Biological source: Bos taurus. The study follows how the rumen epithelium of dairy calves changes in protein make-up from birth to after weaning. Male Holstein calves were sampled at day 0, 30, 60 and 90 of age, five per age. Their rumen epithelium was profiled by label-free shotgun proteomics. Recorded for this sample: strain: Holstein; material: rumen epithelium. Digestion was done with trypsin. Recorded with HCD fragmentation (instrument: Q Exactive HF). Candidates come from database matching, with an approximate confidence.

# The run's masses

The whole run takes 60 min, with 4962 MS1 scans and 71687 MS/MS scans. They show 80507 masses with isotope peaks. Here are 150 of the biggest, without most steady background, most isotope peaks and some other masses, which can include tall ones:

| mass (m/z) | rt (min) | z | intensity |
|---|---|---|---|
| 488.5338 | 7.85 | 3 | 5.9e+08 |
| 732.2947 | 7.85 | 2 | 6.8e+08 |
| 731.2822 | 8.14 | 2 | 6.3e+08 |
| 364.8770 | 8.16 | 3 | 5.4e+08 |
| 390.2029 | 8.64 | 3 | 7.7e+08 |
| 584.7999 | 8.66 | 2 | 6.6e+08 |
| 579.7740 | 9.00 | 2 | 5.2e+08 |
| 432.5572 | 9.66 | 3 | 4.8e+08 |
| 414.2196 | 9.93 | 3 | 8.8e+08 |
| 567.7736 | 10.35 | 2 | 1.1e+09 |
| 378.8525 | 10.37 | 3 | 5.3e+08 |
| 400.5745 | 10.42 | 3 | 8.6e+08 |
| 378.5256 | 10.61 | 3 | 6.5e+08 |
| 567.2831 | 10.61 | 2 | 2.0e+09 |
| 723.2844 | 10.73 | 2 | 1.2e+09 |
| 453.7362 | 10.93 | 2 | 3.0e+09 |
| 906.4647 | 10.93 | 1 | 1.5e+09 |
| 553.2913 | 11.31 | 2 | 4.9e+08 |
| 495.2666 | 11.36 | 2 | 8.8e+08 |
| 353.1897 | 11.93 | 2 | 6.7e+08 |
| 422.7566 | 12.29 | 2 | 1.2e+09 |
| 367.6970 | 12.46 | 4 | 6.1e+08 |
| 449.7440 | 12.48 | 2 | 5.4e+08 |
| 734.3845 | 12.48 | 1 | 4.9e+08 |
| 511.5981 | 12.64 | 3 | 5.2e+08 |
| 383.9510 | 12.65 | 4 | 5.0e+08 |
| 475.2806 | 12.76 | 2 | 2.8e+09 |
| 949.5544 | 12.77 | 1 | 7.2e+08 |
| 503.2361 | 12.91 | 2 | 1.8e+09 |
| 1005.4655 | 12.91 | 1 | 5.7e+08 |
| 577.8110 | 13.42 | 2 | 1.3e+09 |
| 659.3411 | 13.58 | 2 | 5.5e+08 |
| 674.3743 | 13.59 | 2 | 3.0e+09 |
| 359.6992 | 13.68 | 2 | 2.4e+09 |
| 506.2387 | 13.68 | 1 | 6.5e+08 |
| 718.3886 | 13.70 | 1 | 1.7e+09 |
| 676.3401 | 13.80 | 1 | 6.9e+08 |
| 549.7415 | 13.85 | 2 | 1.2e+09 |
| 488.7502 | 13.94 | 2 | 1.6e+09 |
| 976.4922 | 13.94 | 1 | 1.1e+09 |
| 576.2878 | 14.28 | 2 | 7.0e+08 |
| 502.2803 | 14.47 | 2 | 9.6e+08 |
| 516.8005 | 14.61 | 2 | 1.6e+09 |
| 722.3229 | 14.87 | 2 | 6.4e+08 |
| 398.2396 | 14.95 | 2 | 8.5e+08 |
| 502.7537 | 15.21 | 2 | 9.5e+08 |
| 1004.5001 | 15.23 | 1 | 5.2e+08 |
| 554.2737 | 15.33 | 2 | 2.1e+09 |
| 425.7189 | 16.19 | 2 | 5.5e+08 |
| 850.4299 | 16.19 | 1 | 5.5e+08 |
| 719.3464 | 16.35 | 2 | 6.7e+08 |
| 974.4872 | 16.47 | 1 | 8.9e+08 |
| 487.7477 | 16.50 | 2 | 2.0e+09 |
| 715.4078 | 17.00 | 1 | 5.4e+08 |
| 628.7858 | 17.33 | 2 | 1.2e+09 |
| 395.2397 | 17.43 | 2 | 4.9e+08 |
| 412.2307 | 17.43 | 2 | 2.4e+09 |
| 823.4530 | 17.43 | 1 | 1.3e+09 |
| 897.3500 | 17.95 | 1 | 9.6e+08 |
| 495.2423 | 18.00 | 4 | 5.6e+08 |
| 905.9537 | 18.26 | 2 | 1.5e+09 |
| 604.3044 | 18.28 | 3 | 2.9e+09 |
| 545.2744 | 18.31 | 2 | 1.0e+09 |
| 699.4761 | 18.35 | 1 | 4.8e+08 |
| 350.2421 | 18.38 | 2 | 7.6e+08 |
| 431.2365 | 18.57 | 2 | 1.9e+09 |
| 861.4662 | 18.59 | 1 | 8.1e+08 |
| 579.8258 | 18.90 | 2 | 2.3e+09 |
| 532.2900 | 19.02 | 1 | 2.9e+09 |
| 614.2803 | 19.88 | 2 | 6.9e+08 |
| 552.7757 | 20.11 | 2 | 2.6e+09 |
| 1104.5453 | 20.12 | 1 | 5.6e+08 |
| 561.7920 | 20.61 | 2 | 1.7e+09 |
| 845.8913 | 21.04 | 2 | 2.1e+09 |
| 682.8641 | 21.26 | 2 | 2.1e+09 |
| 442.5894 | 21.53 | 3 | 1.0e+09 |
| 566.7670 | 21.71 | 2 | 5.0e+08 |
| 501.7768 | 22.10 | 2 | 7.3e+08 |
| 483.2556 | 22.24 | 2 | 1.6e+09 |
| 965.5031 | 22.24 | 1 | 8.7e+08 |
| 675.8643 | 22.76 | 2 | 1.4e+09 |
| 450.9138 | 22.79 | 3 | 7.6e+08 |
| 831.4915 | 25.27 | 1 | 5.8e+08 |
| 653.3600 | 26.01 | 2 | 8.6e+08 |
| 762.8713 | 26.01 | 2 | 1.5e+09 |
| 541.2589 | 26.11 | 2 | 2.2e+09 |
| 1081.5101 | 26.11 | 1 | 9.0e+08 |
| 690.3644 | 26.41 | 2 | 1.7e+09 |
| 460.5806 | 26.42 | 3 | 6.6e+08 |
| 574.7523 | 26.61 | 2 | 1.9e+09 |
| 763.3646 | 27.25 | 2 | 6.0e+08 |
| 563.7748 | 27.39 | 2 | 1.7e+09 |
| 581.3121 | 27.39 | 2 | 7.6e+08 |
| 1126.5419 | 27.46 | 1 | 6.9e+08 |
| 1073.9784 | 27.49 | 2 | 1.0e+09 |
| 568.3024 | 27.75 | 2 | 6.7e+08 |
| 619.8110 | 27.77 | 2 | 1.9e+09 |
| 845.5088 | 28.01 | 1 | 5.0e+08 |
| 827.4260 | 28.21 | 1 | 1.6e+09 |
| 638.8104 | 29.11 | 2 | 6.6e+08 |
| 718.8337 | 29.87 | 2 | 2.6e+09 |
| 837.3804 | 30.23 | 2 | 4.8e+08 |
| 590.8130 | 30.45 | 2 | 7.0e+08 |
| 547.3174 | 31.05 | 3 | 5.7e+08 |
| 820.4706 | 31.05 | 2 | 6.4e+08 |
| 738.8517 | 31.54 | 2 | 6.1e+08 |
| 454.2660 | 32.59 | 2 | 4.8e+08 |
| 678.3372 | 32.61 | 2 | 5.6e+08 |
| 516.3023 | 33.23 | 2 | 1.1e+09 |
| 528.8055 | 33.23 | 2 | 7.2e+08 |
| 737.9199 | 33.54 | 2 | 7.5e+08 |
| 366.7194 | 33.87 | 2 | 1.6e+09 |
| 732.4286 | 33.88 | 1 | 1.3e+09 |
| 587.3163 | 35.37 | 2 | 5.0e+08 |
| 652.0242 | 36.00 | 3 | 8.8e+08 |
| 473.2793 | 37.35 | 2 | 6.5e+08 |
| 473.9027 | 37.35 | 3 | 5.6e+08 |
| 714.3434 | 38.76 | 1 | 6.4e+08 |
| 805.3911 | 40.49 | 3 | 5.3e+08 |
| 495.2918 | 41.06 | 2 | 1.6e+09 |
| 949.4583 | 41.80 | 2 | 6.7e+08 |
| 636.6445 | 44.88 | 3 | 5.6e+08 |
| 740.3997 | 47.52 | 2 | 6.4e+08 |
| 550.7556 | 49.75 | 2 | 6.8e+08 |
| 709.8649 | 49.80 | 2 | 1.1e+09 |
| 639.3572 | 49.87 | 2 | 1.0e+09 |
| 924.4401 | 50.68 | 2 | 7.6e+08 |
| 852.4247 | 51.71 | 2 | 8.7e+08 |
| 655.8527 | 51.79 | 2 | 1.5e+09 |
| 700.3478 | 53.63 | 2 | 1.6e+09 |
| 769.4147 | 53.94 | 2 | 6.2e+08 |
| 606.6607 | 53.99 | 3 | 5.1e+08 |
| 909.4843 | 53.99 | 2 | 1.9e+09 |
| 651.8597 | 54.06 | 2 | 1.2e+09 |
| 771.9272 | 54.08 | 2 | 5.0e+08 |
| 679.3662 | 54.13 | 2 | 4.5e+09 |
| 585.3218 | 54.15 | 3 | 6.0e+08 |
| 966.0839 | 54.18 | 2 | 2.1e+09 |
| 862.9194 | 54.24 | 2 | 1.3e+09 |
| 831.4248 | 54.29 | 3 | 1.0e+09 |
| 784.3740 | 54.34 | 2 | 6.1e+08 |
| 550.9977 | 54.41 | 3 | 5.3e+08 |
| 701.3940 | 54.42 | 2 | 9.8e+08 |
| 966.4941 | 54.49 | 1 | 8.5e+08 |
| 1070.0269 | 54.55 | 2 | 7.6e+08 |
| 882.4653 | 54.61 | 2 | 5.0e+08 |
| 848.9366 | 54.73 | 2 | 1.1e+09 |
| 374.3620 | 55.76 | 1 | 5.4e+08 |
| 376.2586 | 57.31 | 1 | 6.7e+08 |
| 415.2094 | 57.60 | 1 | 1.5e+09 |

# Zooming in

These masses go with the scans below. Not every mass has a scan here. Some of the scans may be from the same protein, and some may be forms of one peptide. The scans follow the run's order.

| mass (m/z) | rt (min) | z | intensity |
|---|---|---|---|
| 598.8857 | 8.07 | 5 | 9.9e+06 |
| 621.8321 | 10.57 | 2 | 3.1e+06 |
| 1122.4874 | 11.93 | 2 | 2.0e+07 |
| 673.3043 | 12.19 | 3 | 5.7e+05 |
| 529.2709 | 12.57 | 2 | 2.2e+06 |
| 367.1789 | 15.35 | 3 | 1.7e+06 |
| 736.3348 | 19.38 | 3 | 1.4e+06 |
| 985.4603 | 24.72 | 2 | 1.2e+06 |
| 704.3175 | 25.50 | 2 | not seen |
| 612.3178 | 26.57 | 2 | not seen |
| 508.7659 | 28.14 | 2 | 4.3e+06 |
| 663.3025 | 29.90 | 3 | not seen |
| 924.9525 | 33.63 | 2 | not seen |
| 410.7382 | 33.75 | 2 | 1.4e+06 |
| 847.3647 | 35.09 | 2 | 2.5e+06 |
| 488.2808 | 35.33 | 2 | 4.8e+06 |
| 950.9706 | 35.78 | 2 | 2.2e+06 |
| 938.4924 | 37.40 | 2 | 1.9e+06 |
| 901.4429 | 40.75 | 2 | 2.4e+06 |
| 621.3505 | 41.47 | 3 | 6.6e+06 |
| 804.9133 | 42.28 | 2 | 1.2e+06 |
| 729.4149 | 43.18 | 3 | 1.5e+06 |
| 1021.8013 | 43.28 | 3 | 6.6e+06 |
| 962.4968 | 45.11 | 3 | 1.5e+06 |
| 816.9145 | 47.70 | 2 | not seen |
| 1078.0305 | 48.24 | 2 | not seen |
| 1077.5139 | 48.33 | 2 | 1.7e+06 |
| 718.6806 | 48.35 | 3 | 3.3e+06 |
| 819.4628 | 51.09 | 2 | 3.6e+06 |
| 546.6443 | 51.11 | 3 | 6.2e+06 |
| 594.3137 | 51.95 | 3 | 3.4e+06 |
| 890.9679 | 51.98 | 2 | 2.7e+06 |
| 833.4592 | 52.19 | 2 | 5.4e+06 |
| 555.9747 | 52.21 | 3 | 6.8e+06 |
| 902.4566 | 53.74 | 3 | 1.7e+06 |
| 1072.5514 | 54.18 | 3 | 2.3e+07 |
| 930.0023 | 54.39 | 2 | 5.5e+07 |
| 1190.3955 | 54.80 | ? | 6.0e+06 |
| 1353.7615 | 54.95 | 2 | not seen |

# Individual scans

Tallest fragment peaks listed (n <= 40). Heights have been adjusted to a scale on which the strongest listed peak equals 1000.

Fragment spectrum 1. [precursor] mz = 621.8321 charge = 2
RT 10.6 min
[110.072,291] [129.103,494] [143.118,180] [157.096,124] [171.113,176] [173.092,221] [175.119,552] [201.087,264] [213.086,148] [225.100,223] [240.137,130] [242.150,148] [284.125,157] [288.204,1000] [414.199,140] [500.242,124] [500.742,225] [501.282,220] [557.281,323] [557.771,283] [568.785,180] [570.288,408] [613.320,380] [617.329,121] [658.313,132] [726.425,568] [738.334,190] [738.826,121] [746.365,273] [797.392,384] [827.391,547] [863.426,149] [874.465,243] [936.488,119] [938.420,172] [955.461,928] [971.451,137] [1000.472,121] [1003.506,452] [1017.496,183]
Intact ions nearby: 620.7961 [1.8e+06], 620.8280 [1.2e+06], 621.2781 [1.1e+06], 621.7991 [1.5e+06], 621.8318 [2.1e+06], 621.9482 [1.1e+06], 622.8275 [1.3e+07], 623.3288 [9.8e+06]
Proposed peptide: RVAEQAANDLR - 60%; something unlisted - 40%
From: Myosin heavy chain 14 (MYH14, A0AAA9S4Q7), if the peptide is right
Peak assignments:
  175.119 y1
  288.204 y2
  414.199 internal-ANDL
  500.242 y4-NH3
  570.288 y5-H2O
  613.320 parent-NH3++
  938.420 b9-NH3
  955.461 b9

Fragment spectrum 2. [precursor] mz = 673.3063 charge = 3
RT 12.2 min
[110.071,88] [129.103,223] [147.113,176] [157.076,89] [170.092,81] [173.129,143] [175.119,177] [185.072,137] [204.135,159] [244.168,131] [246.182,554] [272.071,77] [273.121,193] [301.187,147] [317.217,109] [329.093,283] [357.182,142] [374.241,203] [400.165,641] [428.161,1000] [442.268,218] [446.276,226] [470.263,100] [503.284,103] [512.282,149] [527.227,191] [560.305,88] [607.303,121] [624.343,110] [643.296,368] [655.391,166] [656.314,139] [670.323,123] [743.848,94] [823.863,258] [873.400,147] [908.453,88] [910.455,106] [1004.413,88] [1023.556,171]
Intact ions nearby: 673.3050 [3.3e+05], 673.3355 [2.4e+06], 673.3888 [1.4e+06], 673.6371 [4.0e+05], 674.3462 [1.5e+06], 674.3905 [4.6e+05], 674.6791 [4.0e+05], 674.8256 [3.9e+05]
Proposed peptide: SGQVC[Carbamidomethyl]FSTQDHKPC[Carbamidomethyl]NPR - 90%
From: Protein phosphatase 1B (PPM1B, O62830)
Peak assignments:
  110.071 immonium H
  175.119 y1
  273.121 b3
  643.296 y5
  743.848 y12++
  823.863 y13++
  873.400 y14++
  908.453 y7

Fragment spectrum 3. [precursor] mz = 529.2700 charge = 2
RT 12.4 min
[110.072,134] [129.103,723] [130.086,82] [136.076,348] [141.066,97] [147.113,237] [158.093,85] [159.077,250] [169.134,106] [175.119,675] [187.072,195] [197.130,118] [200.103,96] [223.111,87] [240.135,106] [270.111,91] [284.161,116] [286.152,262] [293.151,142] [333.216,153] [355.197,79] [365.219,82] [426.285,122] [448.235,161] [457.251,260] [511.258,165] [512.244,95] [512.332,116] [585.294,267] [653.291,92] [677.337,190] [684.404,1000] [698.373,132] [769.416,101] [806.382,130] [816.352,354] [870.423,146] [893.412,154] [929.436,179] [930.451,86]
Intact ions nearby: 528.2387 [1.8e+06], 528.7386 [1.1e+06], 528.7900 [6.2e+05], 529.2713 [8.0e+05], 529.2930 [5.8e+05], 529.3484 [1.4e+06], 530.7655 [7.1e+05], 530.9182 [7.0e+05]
Proposed peptide: KIYEDAYR - 99%
From: Transcription factor A, mitochondrial (TFAM, Q0II87)
Peak assignments:
  136.076 immonium Y
  158.093 y1-NH3
  175.119 y1
  653.291 y5
  816.352 y6
  929.436 y7
Likely co-fragmented peptide: GETALHMAAR (2+, m/z 528.77): b2 187.072, y4 448.235, y5 585.294, y6 698.373, y7 769.416

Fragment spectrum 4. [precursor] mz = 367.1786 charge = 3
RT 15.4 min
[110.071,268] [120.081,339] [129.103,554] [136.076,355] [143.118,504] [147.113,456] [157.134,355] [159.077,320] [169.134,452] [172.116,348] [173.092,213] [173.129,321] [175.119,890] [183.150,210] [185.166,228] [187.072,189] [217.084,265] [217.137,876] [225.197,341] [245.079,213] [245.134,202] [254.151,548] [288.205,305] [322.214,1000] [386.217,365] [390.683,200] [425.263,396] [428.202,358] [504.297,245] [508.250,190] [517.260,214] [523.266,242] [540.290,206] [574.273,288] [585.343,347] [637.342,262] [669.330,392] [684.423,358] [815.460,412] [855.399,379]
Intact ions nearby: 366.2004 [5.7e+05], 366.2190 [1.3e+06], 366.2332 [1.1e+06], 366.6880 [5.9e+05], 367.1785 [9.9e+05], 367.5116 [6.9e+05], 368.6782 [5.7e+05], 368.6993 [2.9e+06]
Proposed peptide: MLGEEDHLR - 99%
From: Serpin B8 (SERPINB8, Q5BIR5)
Peak assignments:
  110.071 immonium H
  175.119 y1
  217.137 a2
  245.134 b2
  288.205 y2
  390.683 y6-H2O++
  425.263 y3
  428.202 y7++
  523.266 y4-NH3
  540.290 y4
  669.330 y5
  855.399 y7

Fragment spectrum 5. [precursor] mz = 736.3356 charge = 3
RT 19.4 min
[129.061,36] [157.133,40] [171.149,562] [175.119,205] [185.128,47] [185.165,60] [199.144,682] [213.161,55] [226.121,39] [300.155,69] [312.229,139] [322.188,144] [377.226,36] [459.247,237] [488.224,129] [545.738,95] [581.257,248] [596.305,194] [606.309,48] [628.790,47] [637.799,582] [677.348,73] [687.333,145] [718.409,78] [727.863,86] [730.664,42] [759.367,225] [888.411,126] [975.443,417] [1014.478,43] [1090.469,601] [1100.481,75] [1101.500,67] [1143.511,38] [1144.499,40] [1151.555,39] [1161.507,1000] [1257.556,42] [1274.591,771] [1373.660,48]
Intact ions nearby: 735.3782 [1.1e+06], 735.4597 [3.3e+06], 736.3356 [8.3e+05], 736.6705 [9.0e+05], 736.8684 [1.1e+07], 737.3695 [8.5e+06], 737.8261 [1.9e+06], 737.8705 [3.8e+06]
Proposed peptide: no peptide assigned

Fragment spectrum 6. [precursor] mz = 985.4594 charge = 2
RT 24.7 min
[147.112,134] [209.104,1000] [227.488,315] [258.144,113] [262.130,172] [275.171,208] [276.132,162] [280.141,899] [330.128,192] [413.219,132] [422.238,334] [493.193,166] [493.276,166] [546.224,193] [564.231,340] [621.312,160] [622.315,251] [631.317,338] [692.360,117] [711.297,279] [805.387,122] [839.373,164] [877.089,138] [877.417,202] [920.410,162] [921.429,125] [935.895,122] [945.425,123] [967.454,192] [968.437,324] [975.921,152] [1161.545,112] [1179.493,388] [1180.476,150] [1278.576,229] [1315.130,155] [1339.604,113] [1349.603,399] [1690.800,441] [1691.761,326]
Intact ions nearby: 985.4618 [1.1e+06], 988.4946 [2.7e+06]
Proposed peptide: AHAPMIAVGSDDSSPNAMAK - 90%
From: Nucleoporin SEH1 (SEH1L, A7YY75)
Peak assignments:
  147.112 y1
  209.104 b2
  262.130 b3-H2O
  280.141 b3
  621.312 b6
  631.317 y6
  692.360 b7
  805.387 y8
  920.410 y9
  1179.493 y12
  1278.576 y13
  1339.604 b14
  1349.603 y14
  1690.800 y17

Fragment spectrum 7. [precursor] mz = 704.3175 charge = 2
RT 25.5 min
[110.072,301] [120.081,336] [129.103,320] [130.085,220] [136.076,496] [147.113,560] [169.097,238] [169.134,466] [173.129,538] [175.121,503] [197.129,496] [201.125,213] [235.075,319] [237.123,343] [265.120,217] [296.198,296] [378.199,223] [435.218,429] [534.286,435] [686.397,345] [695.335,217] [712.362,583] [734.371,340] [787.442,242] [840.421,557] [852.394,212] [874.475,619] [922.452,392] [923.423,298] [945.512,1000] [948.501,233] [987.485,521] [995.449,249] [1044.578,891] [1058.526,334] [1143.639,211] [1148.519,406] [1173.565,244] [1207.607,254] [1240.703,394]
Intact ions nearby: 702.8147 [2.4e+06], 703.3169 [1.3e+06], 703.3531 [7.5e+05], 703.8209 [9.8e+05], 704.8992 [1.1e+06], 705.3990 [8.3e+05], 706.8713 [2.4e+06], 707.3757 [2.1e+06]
Proposed peptide: M[Oxidation]SDAFQSSSIYR - 99%
From: Transmembrane protease serine (TMPRSS11BNL, A0A3Q1MRJ0)
Peak assignments:
  120.081 immonium F
  136.076 immonium Y
  175.121 y1
  235.075 b2
  695.335 y6-NH3
  712.362 y6
  840.421 y7
  987.485 y8
  1058.526 y9

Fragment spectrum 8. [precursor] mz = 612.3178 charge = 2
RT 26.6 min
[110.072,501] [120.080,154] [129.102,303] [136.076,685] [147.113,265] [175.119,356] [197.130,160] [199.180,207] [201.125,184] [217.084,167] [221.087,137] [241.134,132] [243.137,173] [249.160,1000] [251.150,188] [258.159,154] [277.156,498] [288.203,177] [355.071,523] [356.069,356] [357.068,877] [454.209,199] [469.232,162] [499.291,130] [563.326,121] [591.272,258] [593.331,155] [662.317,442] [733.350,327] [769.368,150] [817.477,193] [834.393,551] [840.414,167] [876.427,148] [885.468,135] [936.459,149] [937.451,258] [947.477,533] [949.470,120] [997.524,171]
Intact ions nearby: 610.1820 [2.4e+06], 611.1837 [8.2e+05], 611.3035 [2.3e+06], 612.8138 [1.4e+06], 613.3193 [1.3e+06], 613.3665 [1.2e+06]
Proposed peptide: YLLTAAHC[Carbamidomethyl]FK - 99%
From: Transmembrane protease serine (TMPRSS11BNL, A0A3Q1MRJ0)
Peak assignments:
  110.072 immonium H
  120.080 immonium F
  129.102 y1-H2O
  136.076 immonium Y
  147.113 y1
  249.160 a2
  277.156 b2
  454.209 y3
  591.272 y4
  662.317 y5
  733.350 y6
  834.393 y7
  947.477 y8

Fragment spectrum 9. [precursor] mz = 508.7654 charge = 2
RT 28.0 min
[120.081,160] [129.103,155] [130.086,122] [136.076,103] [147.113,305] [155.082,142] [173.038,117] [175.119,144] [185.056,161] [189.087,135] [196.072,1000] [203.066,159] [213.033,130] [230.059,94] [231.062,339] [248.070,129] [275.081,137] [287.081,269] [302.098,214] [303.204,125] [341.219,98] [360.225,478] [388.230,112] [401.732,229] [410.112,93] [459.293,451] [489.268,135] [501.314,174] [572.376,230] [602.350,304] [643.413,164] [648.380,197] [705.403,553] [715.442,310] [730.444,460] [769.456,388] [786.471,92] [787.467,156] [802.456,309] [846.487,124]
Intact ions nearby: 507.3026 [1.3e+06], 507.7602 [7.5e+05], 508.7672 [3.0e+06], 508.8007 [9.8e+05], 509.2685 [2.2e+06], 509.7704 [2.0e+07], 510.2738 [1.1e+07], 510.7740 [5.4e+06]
Proposed peptide: DDALLENVK - 99%
From: ATP-dependent (S)-NAD(P)H-hydrate dehydratase (NAXD, E1BNQ4)
Peak assignments:
  129.103 y1-H2O
  130.086 y1-NH3
  147.113 y1
  203.066 a2
  231.062 b2
  302.098 b3
  360.225 y3
  489.268 y4
  602.350 y5
  715.442 y6
  769.456 y7-NH3
  786.471 y7

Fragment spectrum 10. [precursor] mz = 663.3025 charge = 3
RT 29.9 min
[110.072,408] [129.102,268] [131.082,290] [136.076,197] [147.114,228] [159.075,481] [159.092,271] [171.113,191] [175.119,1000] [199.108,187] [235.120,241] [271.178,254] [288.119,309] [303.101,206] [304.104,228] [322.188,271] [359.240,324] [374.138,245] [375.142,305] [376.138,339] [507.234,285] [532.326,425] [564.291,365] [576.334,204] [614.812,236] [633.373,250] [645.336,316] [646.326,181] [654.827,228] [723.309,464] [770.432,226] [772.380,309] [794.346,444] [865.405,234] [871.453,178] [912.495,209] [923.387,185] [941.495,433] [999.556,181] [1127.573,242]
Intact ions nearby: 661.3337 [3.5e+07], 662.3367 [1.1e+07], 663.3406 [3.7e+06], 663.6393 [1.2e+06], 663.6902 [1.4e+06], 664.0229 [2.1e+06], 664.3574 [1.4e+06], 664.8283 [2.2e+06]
Proposed peptide: LQHELEDVTEASESMNR - 90%
From: Myosin heavy chain 14 (MYH14, A0AAA9S4Q7)
Peak assignments:
  110.072 immonium H
  175.119 y1
  288.119 internal-EAS
  507.234 y4
  723.309 y6
  794.346 y7
  865.405 b7
  923.387 y8

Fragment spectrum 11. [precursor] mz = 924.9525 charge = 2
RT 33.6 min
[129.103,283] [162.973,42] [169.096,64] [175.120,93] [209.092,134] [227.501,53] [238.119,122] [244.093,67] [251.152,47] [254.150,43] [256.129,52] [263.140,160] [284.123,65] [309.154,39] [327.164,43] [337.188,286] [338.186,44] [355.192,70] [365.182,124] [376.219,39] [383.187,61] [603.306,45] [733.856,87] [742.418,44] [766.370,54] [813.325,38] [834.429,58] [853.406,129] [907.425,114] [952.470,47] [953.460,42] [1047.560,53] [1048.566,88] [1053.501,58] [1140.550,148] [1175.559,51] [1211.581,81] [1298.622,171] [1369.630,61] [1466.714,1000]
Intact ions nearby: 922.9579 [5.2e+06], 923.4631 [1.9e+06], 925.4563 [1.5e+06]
Proposed peptide: EPGVPASASTVSYGELER - 99%
From: Myosin heavy chain 14 (MYH14, A0AAA9S4Q7)
Peak assignments:
  169.096 internal-PA
  175.120 y1
  209.092 b2-H2O
  254.150 internal-PGV
  256.129 a3
  284.123 b3
  327.164 internal-PASA
  365.182 b4-H2O
  383.187 b4
  603.306 y5
  733.856 y14++
  766.370 y6
  853.406 y7
  952.470 y8
  1053.501 y9
  1140.550 y10
  1211.581 y11
  1298.622 y12
  1466.714 y14

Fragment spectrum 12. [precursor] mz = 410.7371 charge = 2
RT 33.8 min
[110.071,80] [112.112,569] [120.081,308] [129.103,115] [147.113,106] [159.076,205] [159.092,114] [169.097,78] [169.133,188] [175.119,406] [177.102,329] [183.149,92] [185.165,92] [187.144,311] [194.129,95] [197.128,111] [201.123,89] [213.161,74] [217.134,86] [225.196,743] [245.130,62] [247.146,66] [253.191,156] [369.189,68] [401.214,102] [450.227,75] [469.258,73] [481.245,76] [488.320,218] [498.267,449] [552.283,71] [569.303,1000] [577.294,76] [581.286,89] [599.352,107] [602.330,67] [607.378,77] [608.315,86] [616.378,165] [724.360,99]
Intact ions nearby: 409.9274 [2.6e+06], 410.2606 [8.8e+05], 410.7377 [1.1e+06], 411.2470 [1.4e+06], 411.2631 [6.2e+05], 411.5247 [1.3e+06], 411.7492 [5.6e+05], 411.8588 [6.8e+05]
Proposed peptide: GFQSLLR - 95%
From: Serpin B8 (SERPINB8, Q5BIR5)
Peak assignments:
  120.081 immonium F
  175.119 y1
  177.102 a2
  488.320 y4
  599.352 y5-NH3
  616.378 y5

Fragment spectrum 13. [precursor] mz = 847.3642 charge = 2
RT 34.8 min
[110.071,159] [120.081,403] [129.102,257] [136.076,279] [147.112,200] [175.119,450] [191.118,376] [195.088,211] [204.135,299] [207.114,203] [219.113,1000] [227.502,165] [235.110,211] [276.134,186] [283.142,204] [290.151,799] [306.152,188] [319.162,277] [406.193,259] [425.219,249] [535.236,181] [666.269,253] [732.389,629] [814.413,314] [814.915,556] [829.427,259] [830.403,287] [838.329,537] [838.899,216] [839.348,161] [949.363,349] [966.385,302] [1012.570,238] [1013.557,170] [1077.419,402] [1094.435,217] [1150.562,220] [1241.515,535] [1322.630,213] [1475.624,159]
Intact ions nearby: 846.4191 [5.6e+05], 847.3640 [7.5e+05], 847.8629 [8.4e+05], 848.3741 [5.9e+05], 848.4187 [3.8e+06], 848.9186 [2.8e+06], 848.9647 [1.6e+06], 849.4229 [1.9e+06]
Proposed peptide: FAAYFQQGDMESN[Deamidated]GK - 99%
From: Glucose-6-phosphate isomerase (GPI, Q3ZBD7)
Peak assignments:
  120.081 immonium F
  129.102 y1-H2O
  136.076 immonium Y
  147.112 y1
  191.118 a2
  204.135 y2
  207.114 internal-AY-CO
  219.113 b2
  235.110 internal-AY
  276.134 internal-FQ
  290.151 b3
  319.162 y3
  406.193 y4
  535.236 y5
  666.269 y6
  838.329 y8
  949.363 y9-NH3
  966.385 y9
  1077.419 y10-NH3
  1094.435 y10
  1241.515 y11
  1475.624 y13

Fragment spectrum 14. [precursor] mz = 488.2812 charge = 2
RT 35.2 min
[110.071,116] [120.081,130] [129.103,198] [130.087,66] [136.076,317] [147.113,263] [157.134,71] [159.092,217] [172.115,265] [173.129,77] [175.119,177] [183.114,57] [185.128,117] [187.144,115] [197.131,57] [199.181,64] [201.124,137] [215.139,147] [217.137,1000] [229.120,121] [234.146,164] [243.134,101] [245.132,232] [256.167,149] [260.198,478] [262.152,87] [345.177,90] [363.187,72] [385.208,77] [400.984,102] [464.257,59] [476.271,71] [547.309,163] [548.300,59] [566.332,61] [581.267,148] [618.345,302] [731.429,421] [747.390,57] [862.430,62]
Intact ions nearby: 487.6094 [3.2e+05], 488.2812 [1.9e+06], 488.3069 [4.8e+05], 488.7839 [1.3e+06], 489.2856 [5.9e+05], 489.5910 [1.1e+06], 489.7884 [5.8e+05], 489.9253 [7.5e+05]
Proposed peptide: MIIAALESK - 99%
From: Myosin heavy chain 14 (MYH14, A0AAA9S4Q7)
Peak assignments:
  129.103 y1-H2O
  130.087 y1-NH3
  147.113 y1
  157.134 internal-IA-CO
  185.128 internal-IA
  215.139 internal-LE-CO
  217.137 a2
  234.146 y2
  243.134 internal-LE
  245.132 b2
  256.167 internal-IAA
  345.177 y3-H2O
  363.187 y3
  385.208 internal-AALE
  476.271 y4
  547.309 y5
  618.345 y6
  731.429 y7

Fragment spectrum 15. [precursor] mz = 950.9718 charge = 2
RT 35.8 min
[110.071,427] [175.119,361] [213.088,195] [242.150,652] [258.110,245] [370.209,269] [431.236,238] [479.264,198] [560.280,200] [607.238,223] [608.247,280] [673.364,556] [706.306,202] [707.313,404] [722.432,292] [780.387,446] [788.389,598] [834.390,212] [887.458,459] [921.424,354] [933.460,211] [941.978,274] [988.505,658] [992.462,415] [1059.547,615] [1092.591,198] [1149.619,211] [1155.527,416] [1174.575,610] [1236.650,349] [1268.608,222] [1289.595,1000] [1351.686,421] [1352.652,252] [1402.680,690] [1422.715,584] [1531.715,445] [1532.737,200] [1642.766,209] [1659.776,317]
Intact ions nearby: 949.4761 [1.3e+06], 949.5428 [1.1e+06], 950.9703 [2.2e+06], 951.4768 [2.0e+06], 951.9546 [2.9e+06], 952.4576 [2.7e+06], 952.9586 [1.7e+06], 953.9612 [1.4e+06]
Proposed peptide: LQQELDDATVDLEQQR - 99%
From: Myosin heavy chain 14 (MYH14, A0AAA9S4Q7)
Peak assignments:
  175.119 y1
  242.150 b2
  258.110 internal-QE
  370.209 b3
  431.236 y3
  560.280 y4
  673.364 y5
  788.389 y6
  887.458 y7
  988.505 y8
  1059.547 y9
  1174.575 y10
  1289.595 y11
  1402.680 y12
  1531.715 y13
  1642.766 y14-NH3
  1659.776 y14

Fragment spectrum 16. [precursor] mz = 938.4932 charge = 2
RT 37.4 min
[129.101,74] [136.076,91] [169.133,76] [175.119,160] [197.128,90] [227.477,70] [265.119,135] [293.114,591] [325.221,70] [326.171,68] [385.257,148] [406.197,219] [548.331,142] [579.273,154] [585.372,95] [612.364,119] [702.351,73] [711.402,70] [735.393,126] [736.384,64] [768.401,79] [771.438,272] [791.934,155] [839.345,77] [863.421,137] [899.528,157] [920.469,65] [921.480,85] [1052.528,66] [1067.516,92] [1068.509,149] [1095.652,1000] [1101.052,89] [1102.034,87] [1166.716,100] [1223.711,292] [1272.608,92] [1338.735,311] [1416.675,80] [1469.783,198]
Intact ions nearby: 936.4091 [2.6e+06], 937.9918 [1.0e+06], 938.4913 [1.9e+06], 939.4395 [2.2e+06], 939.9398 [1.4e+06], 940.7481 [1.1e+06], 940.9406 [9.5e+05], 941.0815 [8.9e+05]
Proposed peptide: none found

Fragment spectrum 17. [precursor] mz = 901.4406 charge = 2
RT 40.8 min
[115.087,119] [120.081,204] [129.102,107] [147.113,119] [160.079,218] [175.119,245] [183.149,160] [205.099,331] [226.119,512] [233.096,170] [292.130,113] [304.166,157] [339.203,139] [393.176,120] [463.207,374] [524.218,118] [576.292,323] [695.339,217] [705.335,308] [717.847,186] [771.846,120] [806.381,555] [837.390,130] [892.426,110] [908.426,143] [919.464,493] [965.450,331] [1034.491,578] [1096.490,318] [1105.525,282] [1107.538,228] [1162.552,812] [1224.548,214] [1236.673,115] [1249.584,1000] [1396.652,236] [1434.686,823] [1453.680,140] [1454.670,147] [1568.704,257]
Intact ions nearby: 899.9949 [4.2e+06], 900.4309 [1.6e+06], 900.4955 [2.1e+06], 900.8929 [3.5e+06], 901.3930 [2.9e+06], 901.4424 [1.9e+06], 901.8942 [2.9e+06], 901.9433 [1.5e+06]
Proposed peptide: AAPQPLQMGPC[Carbamidomethyl]AYEIR - 90%
From: Coiled-coil-helix-coiled-coil-helix domain containing 10 (CHCHD10, A0AAA9SC92)
Peak assignments:
  115.087 a2
  175.119 y1
  339.203 internal-QPL
  717.847 y12++
  892.426 parent-H2O++
  908.426 y7
  965.450 y8
  1096.490 y9
  1224.548 y10
  1434.686 y12
Likely co-fragmented peptide: MTNGFSGADLTEIC[Carbamidomethyl]QR (2+, m/z 900.40): b2 233.096, y3 463.207, y4 576.292, y5 705.335, y6 806.381, y7 919.464, y8 1034.491, y9 1105.525, y10 1162.552, y11 1249.584, y12 1396.652, y13 1453.680

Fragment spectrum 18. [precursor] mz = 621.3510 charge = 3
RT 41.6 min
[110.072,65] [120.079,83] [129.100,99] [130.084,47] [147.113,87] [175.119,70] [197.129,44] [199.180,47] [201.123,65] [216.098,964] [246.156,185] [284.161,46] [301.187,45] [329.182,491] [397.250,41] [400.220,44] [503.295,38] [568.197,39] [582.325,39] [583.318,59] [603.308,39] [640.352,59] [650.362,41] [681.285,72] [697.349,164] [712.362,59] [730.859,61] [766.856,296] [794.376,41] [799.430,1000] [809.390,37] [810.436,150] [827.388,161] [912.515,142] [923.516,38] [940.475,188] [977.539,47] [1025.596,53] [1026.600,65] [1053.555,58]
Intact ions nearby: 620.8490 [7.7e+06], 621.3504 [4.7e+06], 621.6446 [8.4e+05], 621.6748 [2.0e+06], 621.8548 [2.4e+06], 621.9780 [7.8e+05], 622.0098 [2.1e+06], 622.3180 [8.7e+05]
Proposed peptide: no peptide assigned
Seems to contain ions of: TNIIPVIEDAR (2+, m/z 620.85): y1 175.119, b2 216.098, y2 246.156, b3 329.182, y5 603.308, y7 799.430, y8 912.515, y9 1025.596

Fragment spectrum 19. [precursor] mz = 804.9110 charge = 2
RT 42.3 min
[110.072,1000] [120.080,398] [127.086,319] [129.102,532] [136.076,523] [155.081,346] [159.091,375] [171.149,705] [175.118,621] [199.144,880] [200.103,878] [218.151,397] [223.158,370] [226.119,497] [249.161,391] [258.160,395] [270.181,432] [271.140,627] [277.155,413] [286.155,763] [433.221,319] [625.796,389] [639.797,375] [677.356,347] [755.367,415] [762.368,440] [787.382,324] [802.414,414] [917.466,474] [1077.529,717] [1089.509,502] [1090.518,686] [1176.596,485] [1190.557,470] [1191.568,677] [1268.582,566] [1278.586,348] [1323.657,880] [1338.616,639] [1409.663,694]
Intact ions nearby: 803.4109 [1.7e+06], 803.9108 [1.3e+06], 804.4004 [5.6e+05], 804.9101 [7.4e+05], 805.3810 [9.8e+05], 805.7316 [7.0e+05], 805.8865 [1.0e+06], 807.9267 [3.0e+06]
Proposed peptide: VWFVSNIDGTHIAK plus a sodium ion in place of a proton (+21.982 Da), site not determined - 40%; something unlisted - 60%
From: Glucose-6-phosphate isomerase (GPI, Q3ZBD7), if the peptide is right
Peak assignments:
  110.072 immonium H
  120.080 immonium F
  129.102 y1-H2O
  159.091 immonium W
  218.151 y2
  258.160 a2
  286.155 b2
  433.221 b3
  639.797 b11++
  755.367 y13++
  1077.529 y10
  1176.596 y11
  1278.586 b11
  1323.657 y12

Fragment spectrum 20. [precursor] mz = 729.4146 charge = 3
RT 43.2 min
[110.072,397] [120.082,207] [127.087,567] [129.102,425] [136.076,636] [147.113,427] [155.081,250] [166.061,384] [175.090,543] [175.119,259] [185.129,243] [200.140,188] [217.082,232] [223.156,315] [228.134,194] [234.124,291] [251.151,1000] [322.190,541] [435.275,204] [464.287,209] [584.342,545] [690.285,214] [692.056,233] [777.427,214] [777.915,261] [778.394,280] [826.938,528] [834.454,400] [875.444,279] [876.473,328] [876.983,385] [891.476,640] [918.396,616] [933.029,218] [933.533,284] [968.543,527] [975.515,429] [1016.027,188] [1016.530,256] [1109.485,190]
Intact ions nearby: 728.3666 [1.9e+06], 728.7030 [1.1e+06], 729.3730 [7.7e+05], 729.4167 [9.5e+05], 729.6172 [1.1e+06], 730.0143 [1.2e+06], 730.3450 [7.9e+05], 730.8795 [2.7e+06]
Proposed peptide: LHALVVGPGLGRDDALLENVK - 90%
From: ATP-dependent (S)-NAD(P)H-hydrate dehydratase (NAXD, E1BNQ4)
Peak assignments:
  110.072 immonium H
  129.102 y1-H2O
  147.113 y1
  223.156 a2
  228.134 internal-GLG
  251.151 b2
  322.190 b3
  435.275 b4
  584.342 y5-H2O
  777.427 y15++
  826.938 y16++
  876.473 y17++
  933.029 y18++
  933.533 y18++ 13C
  968.543 y19++
  1016.530 y9

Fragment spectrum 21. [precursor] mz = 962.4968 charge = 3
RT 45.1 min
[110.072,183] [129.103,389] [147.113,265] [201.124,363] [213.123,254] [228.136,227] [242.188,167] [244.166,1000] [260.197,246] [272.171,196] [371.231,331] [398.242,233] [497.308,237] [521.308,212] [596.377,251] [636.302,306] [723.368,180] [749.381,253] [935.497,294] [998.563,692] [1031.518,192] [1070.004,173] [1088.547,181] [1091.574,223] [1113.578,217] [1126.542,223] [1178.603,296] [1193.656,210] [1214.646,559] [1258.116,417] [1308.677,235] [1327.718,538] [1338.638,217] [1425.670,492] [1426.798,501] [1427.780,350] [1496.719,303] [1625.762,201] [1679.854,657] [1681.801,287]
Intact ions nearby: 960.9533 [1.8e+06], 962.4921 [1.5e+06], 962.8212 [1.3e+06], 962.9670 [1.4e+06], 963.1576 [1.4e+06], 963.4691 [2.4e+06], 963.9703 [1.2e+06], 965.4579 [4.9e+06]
Proposed peptide: KIEPELDGSSPVTSHDSSTNGLINFIK - 90%
From: Glucose-6-phosphate isomerase (GPI, Q3ZBD7)
Peak assignments:
  110.072 immonium H
  129.103 y1-H2O
  147.113 y1
  242.188 b2
  260.197 y2
  371.231 b3
  398.242 internal-NGLI
  521.308 y4
  723.368 y13++
  1070.004 b21++
  1088.547 y21++
  1126.542 b22++
  1193.656 y11
  1258.116 y24++
  1308.677 y12
Likely co-fragmented peptide: SLVEASC[Carbamidomethyl]SGVSVLSLC[Carbamidomethyl]EK (2+, m/z 962.97): b2 201.124, y5 636.302, y10 1091.574, y12 1338.638, y13 1425.670, y14 1496.719, y15 1625.762

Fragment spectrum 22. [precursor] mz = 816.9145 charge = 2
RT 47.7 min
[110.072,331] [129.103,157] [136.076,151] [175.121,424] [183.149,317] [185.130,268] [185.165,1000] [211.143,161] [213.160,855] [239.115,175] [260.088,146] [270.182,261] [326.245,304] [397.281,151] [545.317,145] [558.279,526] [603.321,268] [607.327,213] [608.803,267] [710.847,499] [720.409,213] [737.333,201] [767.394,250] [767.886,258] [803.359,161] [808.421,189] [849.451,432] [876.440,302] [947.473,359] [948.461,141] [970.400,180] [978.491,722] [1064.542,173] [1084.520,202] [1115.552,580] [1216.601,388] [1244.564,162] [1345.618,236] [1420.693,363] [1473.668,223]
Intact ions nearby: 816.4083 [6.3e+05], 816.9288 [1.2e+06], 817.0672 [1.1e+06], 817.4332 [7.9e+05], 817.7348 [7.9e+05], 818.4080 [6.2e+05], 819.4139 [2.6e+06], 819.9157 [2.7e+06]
Proposed peptide: VLGFTHEEITSMLR - 90%
From: Myosin heavy chain 14 (MYH14, A0AAA9S4Q7)
Peak assignments:
  110.072 immonium H
  175.121 y1
  185.165 a2
  213.160 b2
  239.115 internal-TH
  270.182 b3
  558.279 y9++
  607.327 y5
  608.803 y10++
  710.847 y12++
  720.409 y6
  767.394 y13++
  808.421 parent-NH3++
  849.451 y7
  978.491 y8
  1115.552 y9
  1216.601 y10
  1420.693 y12

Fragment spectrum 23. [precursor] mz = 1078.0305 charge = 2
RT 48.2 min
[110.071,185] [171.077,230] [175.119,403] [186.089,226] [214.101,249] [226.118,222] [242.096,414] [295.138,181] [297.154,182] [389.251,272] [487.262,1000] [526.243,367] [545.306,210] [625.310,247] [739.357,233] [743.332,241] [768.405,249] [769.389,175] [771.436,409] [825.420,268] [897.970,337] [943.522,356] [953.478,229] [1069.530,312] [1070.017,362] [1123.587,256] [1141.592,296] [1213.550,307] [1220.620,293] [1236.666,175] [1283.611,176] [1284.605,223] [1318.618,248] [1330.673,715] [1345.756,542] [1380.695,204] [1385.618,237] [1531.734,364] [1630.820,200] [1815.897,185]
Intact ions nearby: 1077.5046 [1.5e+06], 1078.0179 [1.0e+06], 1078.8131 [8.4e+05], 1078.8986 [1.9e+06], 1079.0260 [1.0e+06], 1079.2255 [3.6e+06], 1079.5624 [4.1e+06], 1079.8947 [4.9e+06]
Proposed peptide: NMDPLNDNVATLLHQSTDR selected as M+1 - 45%; M[Oxidation]QAEAQHDRELRELEQR - 15%; something unlisted - 40%
More than one peptide fits the precursor and some of the fragments.
From: Myosin heavy chain 14 (MYH14, A0AAA9S4Q7), if the peptide is right
Peak assignments for the first candidate:
  110.071 immonium H
  175.119 y1
  743.332 y6
  1123.587 y10-H2O
  1141.592 y10
  1531.734 b14-NH3

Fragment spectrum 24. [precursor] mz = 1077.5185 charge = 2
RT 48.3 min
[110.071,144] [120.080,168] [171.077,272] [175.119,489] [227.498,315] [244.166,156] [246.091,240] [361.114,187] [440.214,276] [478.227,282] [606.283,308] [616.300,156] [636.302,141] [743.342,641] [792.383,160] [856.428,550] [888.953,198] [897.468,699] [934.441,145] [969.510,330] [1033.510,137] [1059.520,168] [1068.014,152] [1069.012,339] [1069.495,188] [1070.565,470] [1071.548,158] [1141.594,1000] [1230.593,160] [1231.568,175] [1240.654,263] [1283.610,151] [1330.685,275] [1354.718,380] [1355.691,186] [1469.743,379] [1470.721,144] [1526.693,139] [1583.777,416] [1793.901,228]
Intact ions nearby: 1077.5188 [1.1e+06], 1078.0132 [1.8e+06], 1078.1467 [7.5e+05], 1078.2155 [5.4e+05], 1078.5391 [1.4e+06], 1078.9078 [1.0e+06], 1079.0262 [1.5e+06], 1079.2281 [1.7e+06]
Proposed peptide: NMDPLNDNVATLLHQSTDR - 99%
From: Myosin heavy chain 14 (MYH14, A0AAA9S4Q7)
Peak assignments:
  110.071 immonium H
  175.119 y1
  246.091 b2
  361.114 b3
  440.214 internal-DPLN
  478.227 y4
  606.283 y5
  743.342 y6
  792.383 y14++
  856.428 y7
  888.953 y16-NH3++
  897.468 y16++
  969.510 y8
  1069.012 parent-NH3++
  1070.565 y9
  1141.594 y10
  1240.654 y11
  1354.718 y12
  1469.743 y13
  1583.777 y14
  1793.901 y16

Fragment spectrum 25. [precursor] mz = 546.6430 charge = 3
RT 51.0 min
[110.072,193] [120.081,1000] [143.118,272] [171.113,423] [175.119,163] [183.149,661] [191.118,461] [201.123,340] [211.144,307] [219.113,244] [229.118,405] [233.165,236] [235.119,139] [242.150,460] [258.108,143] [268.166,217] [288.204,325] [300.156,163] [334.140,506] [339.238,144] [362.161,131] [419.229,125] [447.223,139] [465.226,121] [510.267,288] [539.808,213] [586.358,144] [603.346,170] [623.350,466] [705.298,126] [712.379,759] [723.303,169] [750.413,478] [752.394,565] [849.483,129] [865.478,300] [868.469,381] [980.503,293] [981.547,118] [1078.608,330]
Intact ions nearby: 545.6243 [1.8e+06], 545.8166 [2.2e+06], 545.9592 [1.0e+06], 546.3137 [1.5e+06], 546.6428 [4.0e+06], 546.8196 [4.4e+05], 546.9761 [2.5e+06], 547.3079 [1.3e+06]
Proposed peptide: FADLIPIGVPHMVTK - 99%
From: Cytochrome P450 family 2 subfamily B member 6 (CYP2B6, A0A3Q1MU42)
Peak assignments:
  110.072 immonium H
  120.081 immonium F
  191.118 a2
  219.113 b2
  268.166 internal-PIG
  300.156 internal-ADL
  334.140 b3
  419.229 a4
  447.223 b4
  465.226 internal-VPHM
  539.808 y10++
  712.379 y6
  868.469 y8
  981.547 y9
  1078.608 y10
Likely co-fragmented peptide: GLAVFISDIR (2+, m/z 545.82): b2 171.113, y1 175.119, b3 242.150, y2 288.204, y5 603.346, y6 750.413, y7 849.483

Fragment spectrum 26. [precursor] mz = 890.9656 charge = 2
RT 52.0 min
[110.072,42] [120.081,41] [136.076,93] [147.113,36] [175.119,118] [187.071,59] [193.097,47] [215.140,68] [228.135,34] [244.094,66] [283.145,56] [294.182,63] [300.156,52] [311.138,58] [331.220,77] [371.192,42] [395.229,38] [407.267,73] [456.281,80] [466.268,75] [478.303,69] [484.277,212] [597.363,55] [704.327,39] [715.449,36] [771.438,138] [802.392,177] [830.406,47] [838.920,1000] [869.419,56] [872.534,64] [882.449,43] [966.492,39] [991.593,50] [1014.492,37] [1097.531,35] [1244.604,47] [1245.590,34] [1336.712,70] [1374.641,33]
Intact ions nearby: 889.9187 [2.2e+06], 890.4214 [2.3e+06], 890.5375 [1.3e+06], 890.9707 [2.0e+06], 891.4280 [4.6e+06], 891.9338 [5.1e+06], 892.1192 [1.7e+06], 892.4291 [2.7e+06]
Proposed peptide: YFLNLVLVDEEDRR - 90%
From: Vacuolar protein sorting-associated protein 26A (VPS26A, Q0VD53)
Peak assignments:
  120.081 immonium F
  136.076 immonium Y
  175.119 y1
  283.145 a2
  311.138 b2
  331.220 y2
  704.327 y5
  882.449 parent-NH3++
  1014.492 y8-NH3
Likely co-fragmented peptide: DAGYEFDIC[Carbamidomethyl]FTSVQK (2+, m/z 890.40): y1 147.113, b2 187.071, b3 244.094, y7 869.419, y9 1097.531, y10 1244.604

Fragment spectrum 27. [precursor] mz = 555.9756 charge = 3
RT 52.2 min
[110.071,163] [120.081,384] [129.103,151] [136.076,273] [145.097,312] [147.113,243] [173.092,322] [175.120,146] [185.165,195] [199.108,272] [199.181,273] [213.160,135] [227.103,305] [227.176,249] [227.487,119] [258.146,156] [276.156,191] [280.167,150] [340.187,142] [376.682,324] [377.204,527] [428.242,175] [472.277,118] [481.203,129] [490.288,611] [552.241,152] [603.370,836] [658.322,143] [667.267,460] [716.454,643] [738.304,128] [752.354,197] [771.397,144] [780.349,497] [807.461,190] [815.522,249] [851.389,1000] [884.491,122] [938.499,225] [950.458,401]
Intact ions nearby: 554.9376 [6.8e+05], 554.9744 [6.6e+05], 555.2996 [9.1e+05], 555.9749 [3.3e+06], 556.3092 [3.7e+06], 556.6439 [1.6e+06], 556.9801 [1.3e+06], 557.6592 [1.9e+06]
Proposed peptide: GELHDDIAVILLTEK - 99%
From: Transmembrane protease serine (TMPRSS11BNL, A0A3Q1MRJ0)
Peak assignments:
  110.071 immonium H
  129.103 y1-H2O
  147.113 y1
  185.165 internal-VI-CO
  199.181 internal-IL-CO
  213.160 internal-VI
  227.176 internal-IL
  258.146 y2-H2O
  276.156 y2
  377.204 y3
  472.277 y4-H2O
  481.203 internal-LHDD
  490.288 y4
  552.241 b5
  603.370 y5
  667.267 b6
  716.454 y6
  752.354 a7
  780.349 b7
  815.522 y7
  851.389 b8
  950.458 b9

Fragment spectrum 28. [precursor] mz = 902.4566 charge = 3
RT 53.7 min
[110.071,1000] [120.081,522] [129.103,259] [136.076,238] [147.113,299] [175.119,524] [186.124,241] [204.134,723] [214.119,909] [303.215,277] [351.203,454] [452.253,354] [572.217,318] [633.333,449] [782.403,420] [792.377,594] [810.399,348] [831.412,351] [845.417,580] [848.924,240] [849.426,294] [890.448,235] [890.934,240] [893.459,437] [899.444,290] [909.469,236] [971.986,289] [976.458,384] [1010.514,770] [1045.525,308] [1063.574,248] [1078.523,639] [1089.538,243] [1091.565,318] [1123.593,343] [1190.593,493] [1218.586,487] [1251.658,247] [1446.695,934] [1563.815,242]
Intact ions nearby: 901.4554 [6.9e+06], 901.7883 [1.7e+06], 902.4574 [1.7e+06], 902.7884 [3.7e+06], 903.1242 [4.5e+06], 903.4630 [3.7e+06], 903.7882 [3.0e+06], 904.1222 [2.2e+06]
Proposed peptide: VNLPYMQHYVQQIFIHENYIR - 60%; something unlisted - 40%
From: Transmembrane protease serine (TMPRSS11BNL, A0A3Q1MRJ0), if the peptide is right
Peak assignments:
  110.071 immonium H
  120.081 immonium F
  136.076 immonium Y
  175.119 y1
  186.124 a2
  214.119 b2
  831.412 y6
  1091.565 y8

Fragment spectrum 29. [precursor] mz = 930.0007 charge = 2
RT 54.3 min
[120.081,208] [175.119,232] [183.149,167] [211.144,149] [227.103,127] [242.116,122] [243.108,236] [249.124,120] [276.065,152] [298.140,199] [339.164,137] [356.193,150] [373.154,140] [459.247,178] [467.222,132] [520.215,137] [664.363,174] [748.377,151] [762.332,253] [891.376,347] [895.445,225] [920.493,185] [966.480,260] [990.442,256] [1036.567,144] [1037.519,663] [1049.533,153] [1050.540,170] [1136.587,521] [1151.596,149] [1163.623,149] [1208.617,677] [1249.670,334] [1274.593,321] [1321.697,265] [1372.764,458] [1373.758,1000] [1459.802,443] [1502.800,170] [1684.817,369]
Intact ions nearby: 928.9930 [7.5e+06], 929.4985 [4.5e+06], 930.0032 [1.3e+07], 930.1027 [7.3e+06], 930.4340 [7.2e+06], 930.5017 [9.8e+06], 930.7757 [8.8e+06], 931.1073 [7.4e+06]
Proposed peptide: TGGPSPLLVAAFGAC[Carbamidomethyl]ALTR - 90%
From: ATP-dependent (S)-NAD(P)H-hydrate dehydratase (NAXD, E1BNQ4)
Peak assignments:
  120.081 immonium F
  175.119 y1
  242.116 internal-GPS
  339.164 internal-GPSP
  748.377 y7
  895.445 y8
  966.480 y9
  1037.519 y10
  1136.587 y11
  1249.670 y12
  1459.802 y14
Likely co-fragmented peptide: IC[Carbamidomethyl]DPGLTAFEPEALGNLVEGMDFHR (3+, m/z 930.10): y3 459.247, y6 762.332, y7 891.376, y8 990.442, y11 1274.593, y15 1684.817

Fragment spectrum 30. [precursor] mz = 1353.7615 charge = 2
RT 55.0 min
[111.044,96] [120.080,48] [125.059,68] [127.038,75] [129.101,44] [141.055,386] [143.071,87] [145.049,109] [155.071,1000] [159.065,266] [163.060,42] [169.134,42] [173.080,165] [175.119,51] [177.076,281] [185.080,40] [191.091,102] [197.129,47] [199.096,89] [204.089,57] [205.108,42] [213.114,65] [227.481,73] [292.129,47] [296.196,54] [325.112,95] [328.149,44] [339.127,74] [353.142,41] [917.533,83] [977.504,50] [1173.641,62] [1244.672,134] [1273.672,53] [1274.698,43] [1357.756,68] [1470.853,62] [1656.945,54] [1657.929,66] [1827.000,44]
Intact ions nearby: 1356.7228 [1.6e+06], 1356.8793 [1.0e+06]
Proposed peptide: GIPVVIDADGLWLIAQQPALIQGYR - 90%
From: ATP-dependent (S)-NAD(P)H-hydrate dehydratase (NAXD, E1BNQ4)
Peak assignments:
  175.119 y1
  917.533 y8
  1173.641 y10
  1244.672 y11
  1357.756 y12
  1470.853 y13
  1656.945 y14
  1827.000 y16

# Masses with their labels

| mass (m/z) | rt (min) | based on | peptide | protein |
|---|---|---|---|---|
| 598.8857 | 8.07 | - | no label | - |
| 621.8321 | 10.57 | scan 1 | RVAEQAANDLR (uncertain) | MYH14, if the peptide is right |
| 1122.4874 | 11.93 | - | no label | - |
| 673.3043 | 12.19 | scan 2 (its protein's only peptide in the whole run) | SGQVC[Carbamidomethyl]FSTQDHKPC[Carbamidomethyl]NPR | PPM1B (rests on one peptide) |
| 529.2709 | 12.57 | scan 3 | KIYEDAYR | TFAM |
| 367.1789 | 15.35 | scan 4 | MLGEEDHLR | SERPINB8 |
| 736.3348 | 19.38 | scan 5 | no label | - |
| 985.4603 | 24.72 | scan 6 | AHAPMIAVGSDDSSPNAMAK | SEH1L |
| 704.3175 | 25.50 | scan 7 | M[Oxidation]SDAFQSSSIYR | TMPRSS11BNL |
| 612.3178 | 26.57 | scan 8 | YLLTAAHC[Carbamidomethyl]FK | TMPRSS11BNL |
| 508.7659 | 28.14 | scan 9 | DDALLENVK | NAXD |
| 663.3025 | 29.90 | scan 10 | LQHELEDVTEASESMNR | MYH14 |
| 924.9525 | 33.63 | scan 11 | EPGVPASASTVSYGELER | MYH14 |
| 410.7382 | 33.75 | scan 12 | GFQSLLR | SERPINB8 |
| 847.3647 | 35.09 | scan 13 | FAAYFQQGDMESN[Deamidated]GK | GPI |
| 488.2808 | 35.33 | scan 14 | MIIAALESK | MYH14 |
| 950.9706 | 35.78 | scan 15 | LQQELDDATVDLEQQR | MYH14 |
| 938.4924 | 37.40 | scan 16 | no label | - |
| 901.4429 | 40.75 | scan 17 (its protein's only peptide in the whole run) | AAPQPLQMGPC[Carbamidomethyl]AYEIR | CHCHD10 (rests on one peptide) |
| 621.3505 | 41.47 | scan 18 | no label | - |
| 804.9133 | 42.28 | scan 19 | VWFVSNIDGTHIAK + a sodium ion in place of a proton (+21.982 Da) (site open) (only a guess) | GPI, if the peptide is right |
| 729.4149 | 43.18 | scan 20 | LHALVVGPGLGRDDALLENVK | NAXD |
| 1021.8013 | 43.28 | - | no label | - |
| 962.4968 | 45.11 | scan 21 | KIEPELDGSSPVTSHDSSTNGLINFIK | GPI |
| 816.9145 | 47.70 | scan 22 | VLGFTHEEITSMLR | MYH14 |
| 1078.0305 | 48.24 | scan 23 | NMDPLNDNVATLLHQSTDR selected as M+1 (only a guess) | MYH14, if the peptide is right |
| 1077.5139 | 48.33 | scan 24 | NMDPLNDNVATLLHQSTDR | MYH14 |
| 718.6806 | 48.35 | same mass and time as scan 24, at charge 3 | NMDPLNDNVATLLHQSTDR | MYH14 |
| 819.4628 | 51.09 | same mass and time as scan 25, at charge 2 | FADLIPIGVPHMVTK | CYP2B6 |
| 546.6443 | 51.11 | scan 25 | FADLIPIGVPHMVTK | CYP2B6 |
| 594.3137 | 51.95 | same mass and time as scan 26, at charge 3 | YFLNLVLVDEEDRR | VPS26A |
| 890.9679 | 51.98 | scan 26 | YFLNLVLVDEEDRR | VPS26A |
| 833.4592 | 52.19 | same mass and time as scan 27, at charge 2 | GELHDDIAVILLTEK | TMPRSS11BNL |
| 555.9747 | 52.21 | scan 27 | GELHDDIAVILLTEK | TMPRSS11BNL |
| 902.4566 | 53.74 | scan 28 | VNLPYMQHYVQQIFIHENYIR (uncertain) | TMPRSS11BNL, if the peptide is right |
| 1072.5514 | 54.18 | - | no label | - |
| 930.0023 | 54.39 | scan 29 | TGGPSPLLVAAFGAC[Carbamidomethyl]ALTR | NAXD |
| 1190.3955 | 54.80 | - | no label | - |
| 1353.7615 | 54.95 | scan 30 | GIPVVIDADGLWLIAQQPALIQGYR | NAXD |

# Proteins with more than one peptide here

- Scans 4 and 12: 2 peptides of Serpin B8 (SERPINB8, Q5BIR5). These scans cover residues 18-26 and 69-75 of its 374 residues.
- Scans 7, 8 and 27: 3 peptides of Transmembrane protease serine (TMPRSS11BNL, A0A3Q1MRJ0). These scans cover residues 82-93, 219-228 and 265-279 of its 416 residues. Scan 28 may belong here too.
- Scans 9, 20, 29 and 30: 4 peptides of ATP-dependent (S)-NAD(P)H-hydrate dehydratase (NAXD, E1BNQ4). These scans cover residues 127-147, 157-181 and 278-296 of its 329 residues.
- Scans 10, 11, 14, 15, 22 and 24: 6 peptides of Myosin heavy chain 14 (MYH14, A0AAA9S4Q7). These scans cover residues 314-331, 449-462, 709-727, 1537-1552, 1926-1934 and 2015-2031 of its 2093 residues. Scans 1 and 23 may belong here too.
- Scans 13 and 21: 2 peptides of Glucose-6-phosphate isomerase (GPI, Q3ZBD7). These scans cover residues 348-362 and 524-550 of its 557 residues. Scan 19 may belong here too.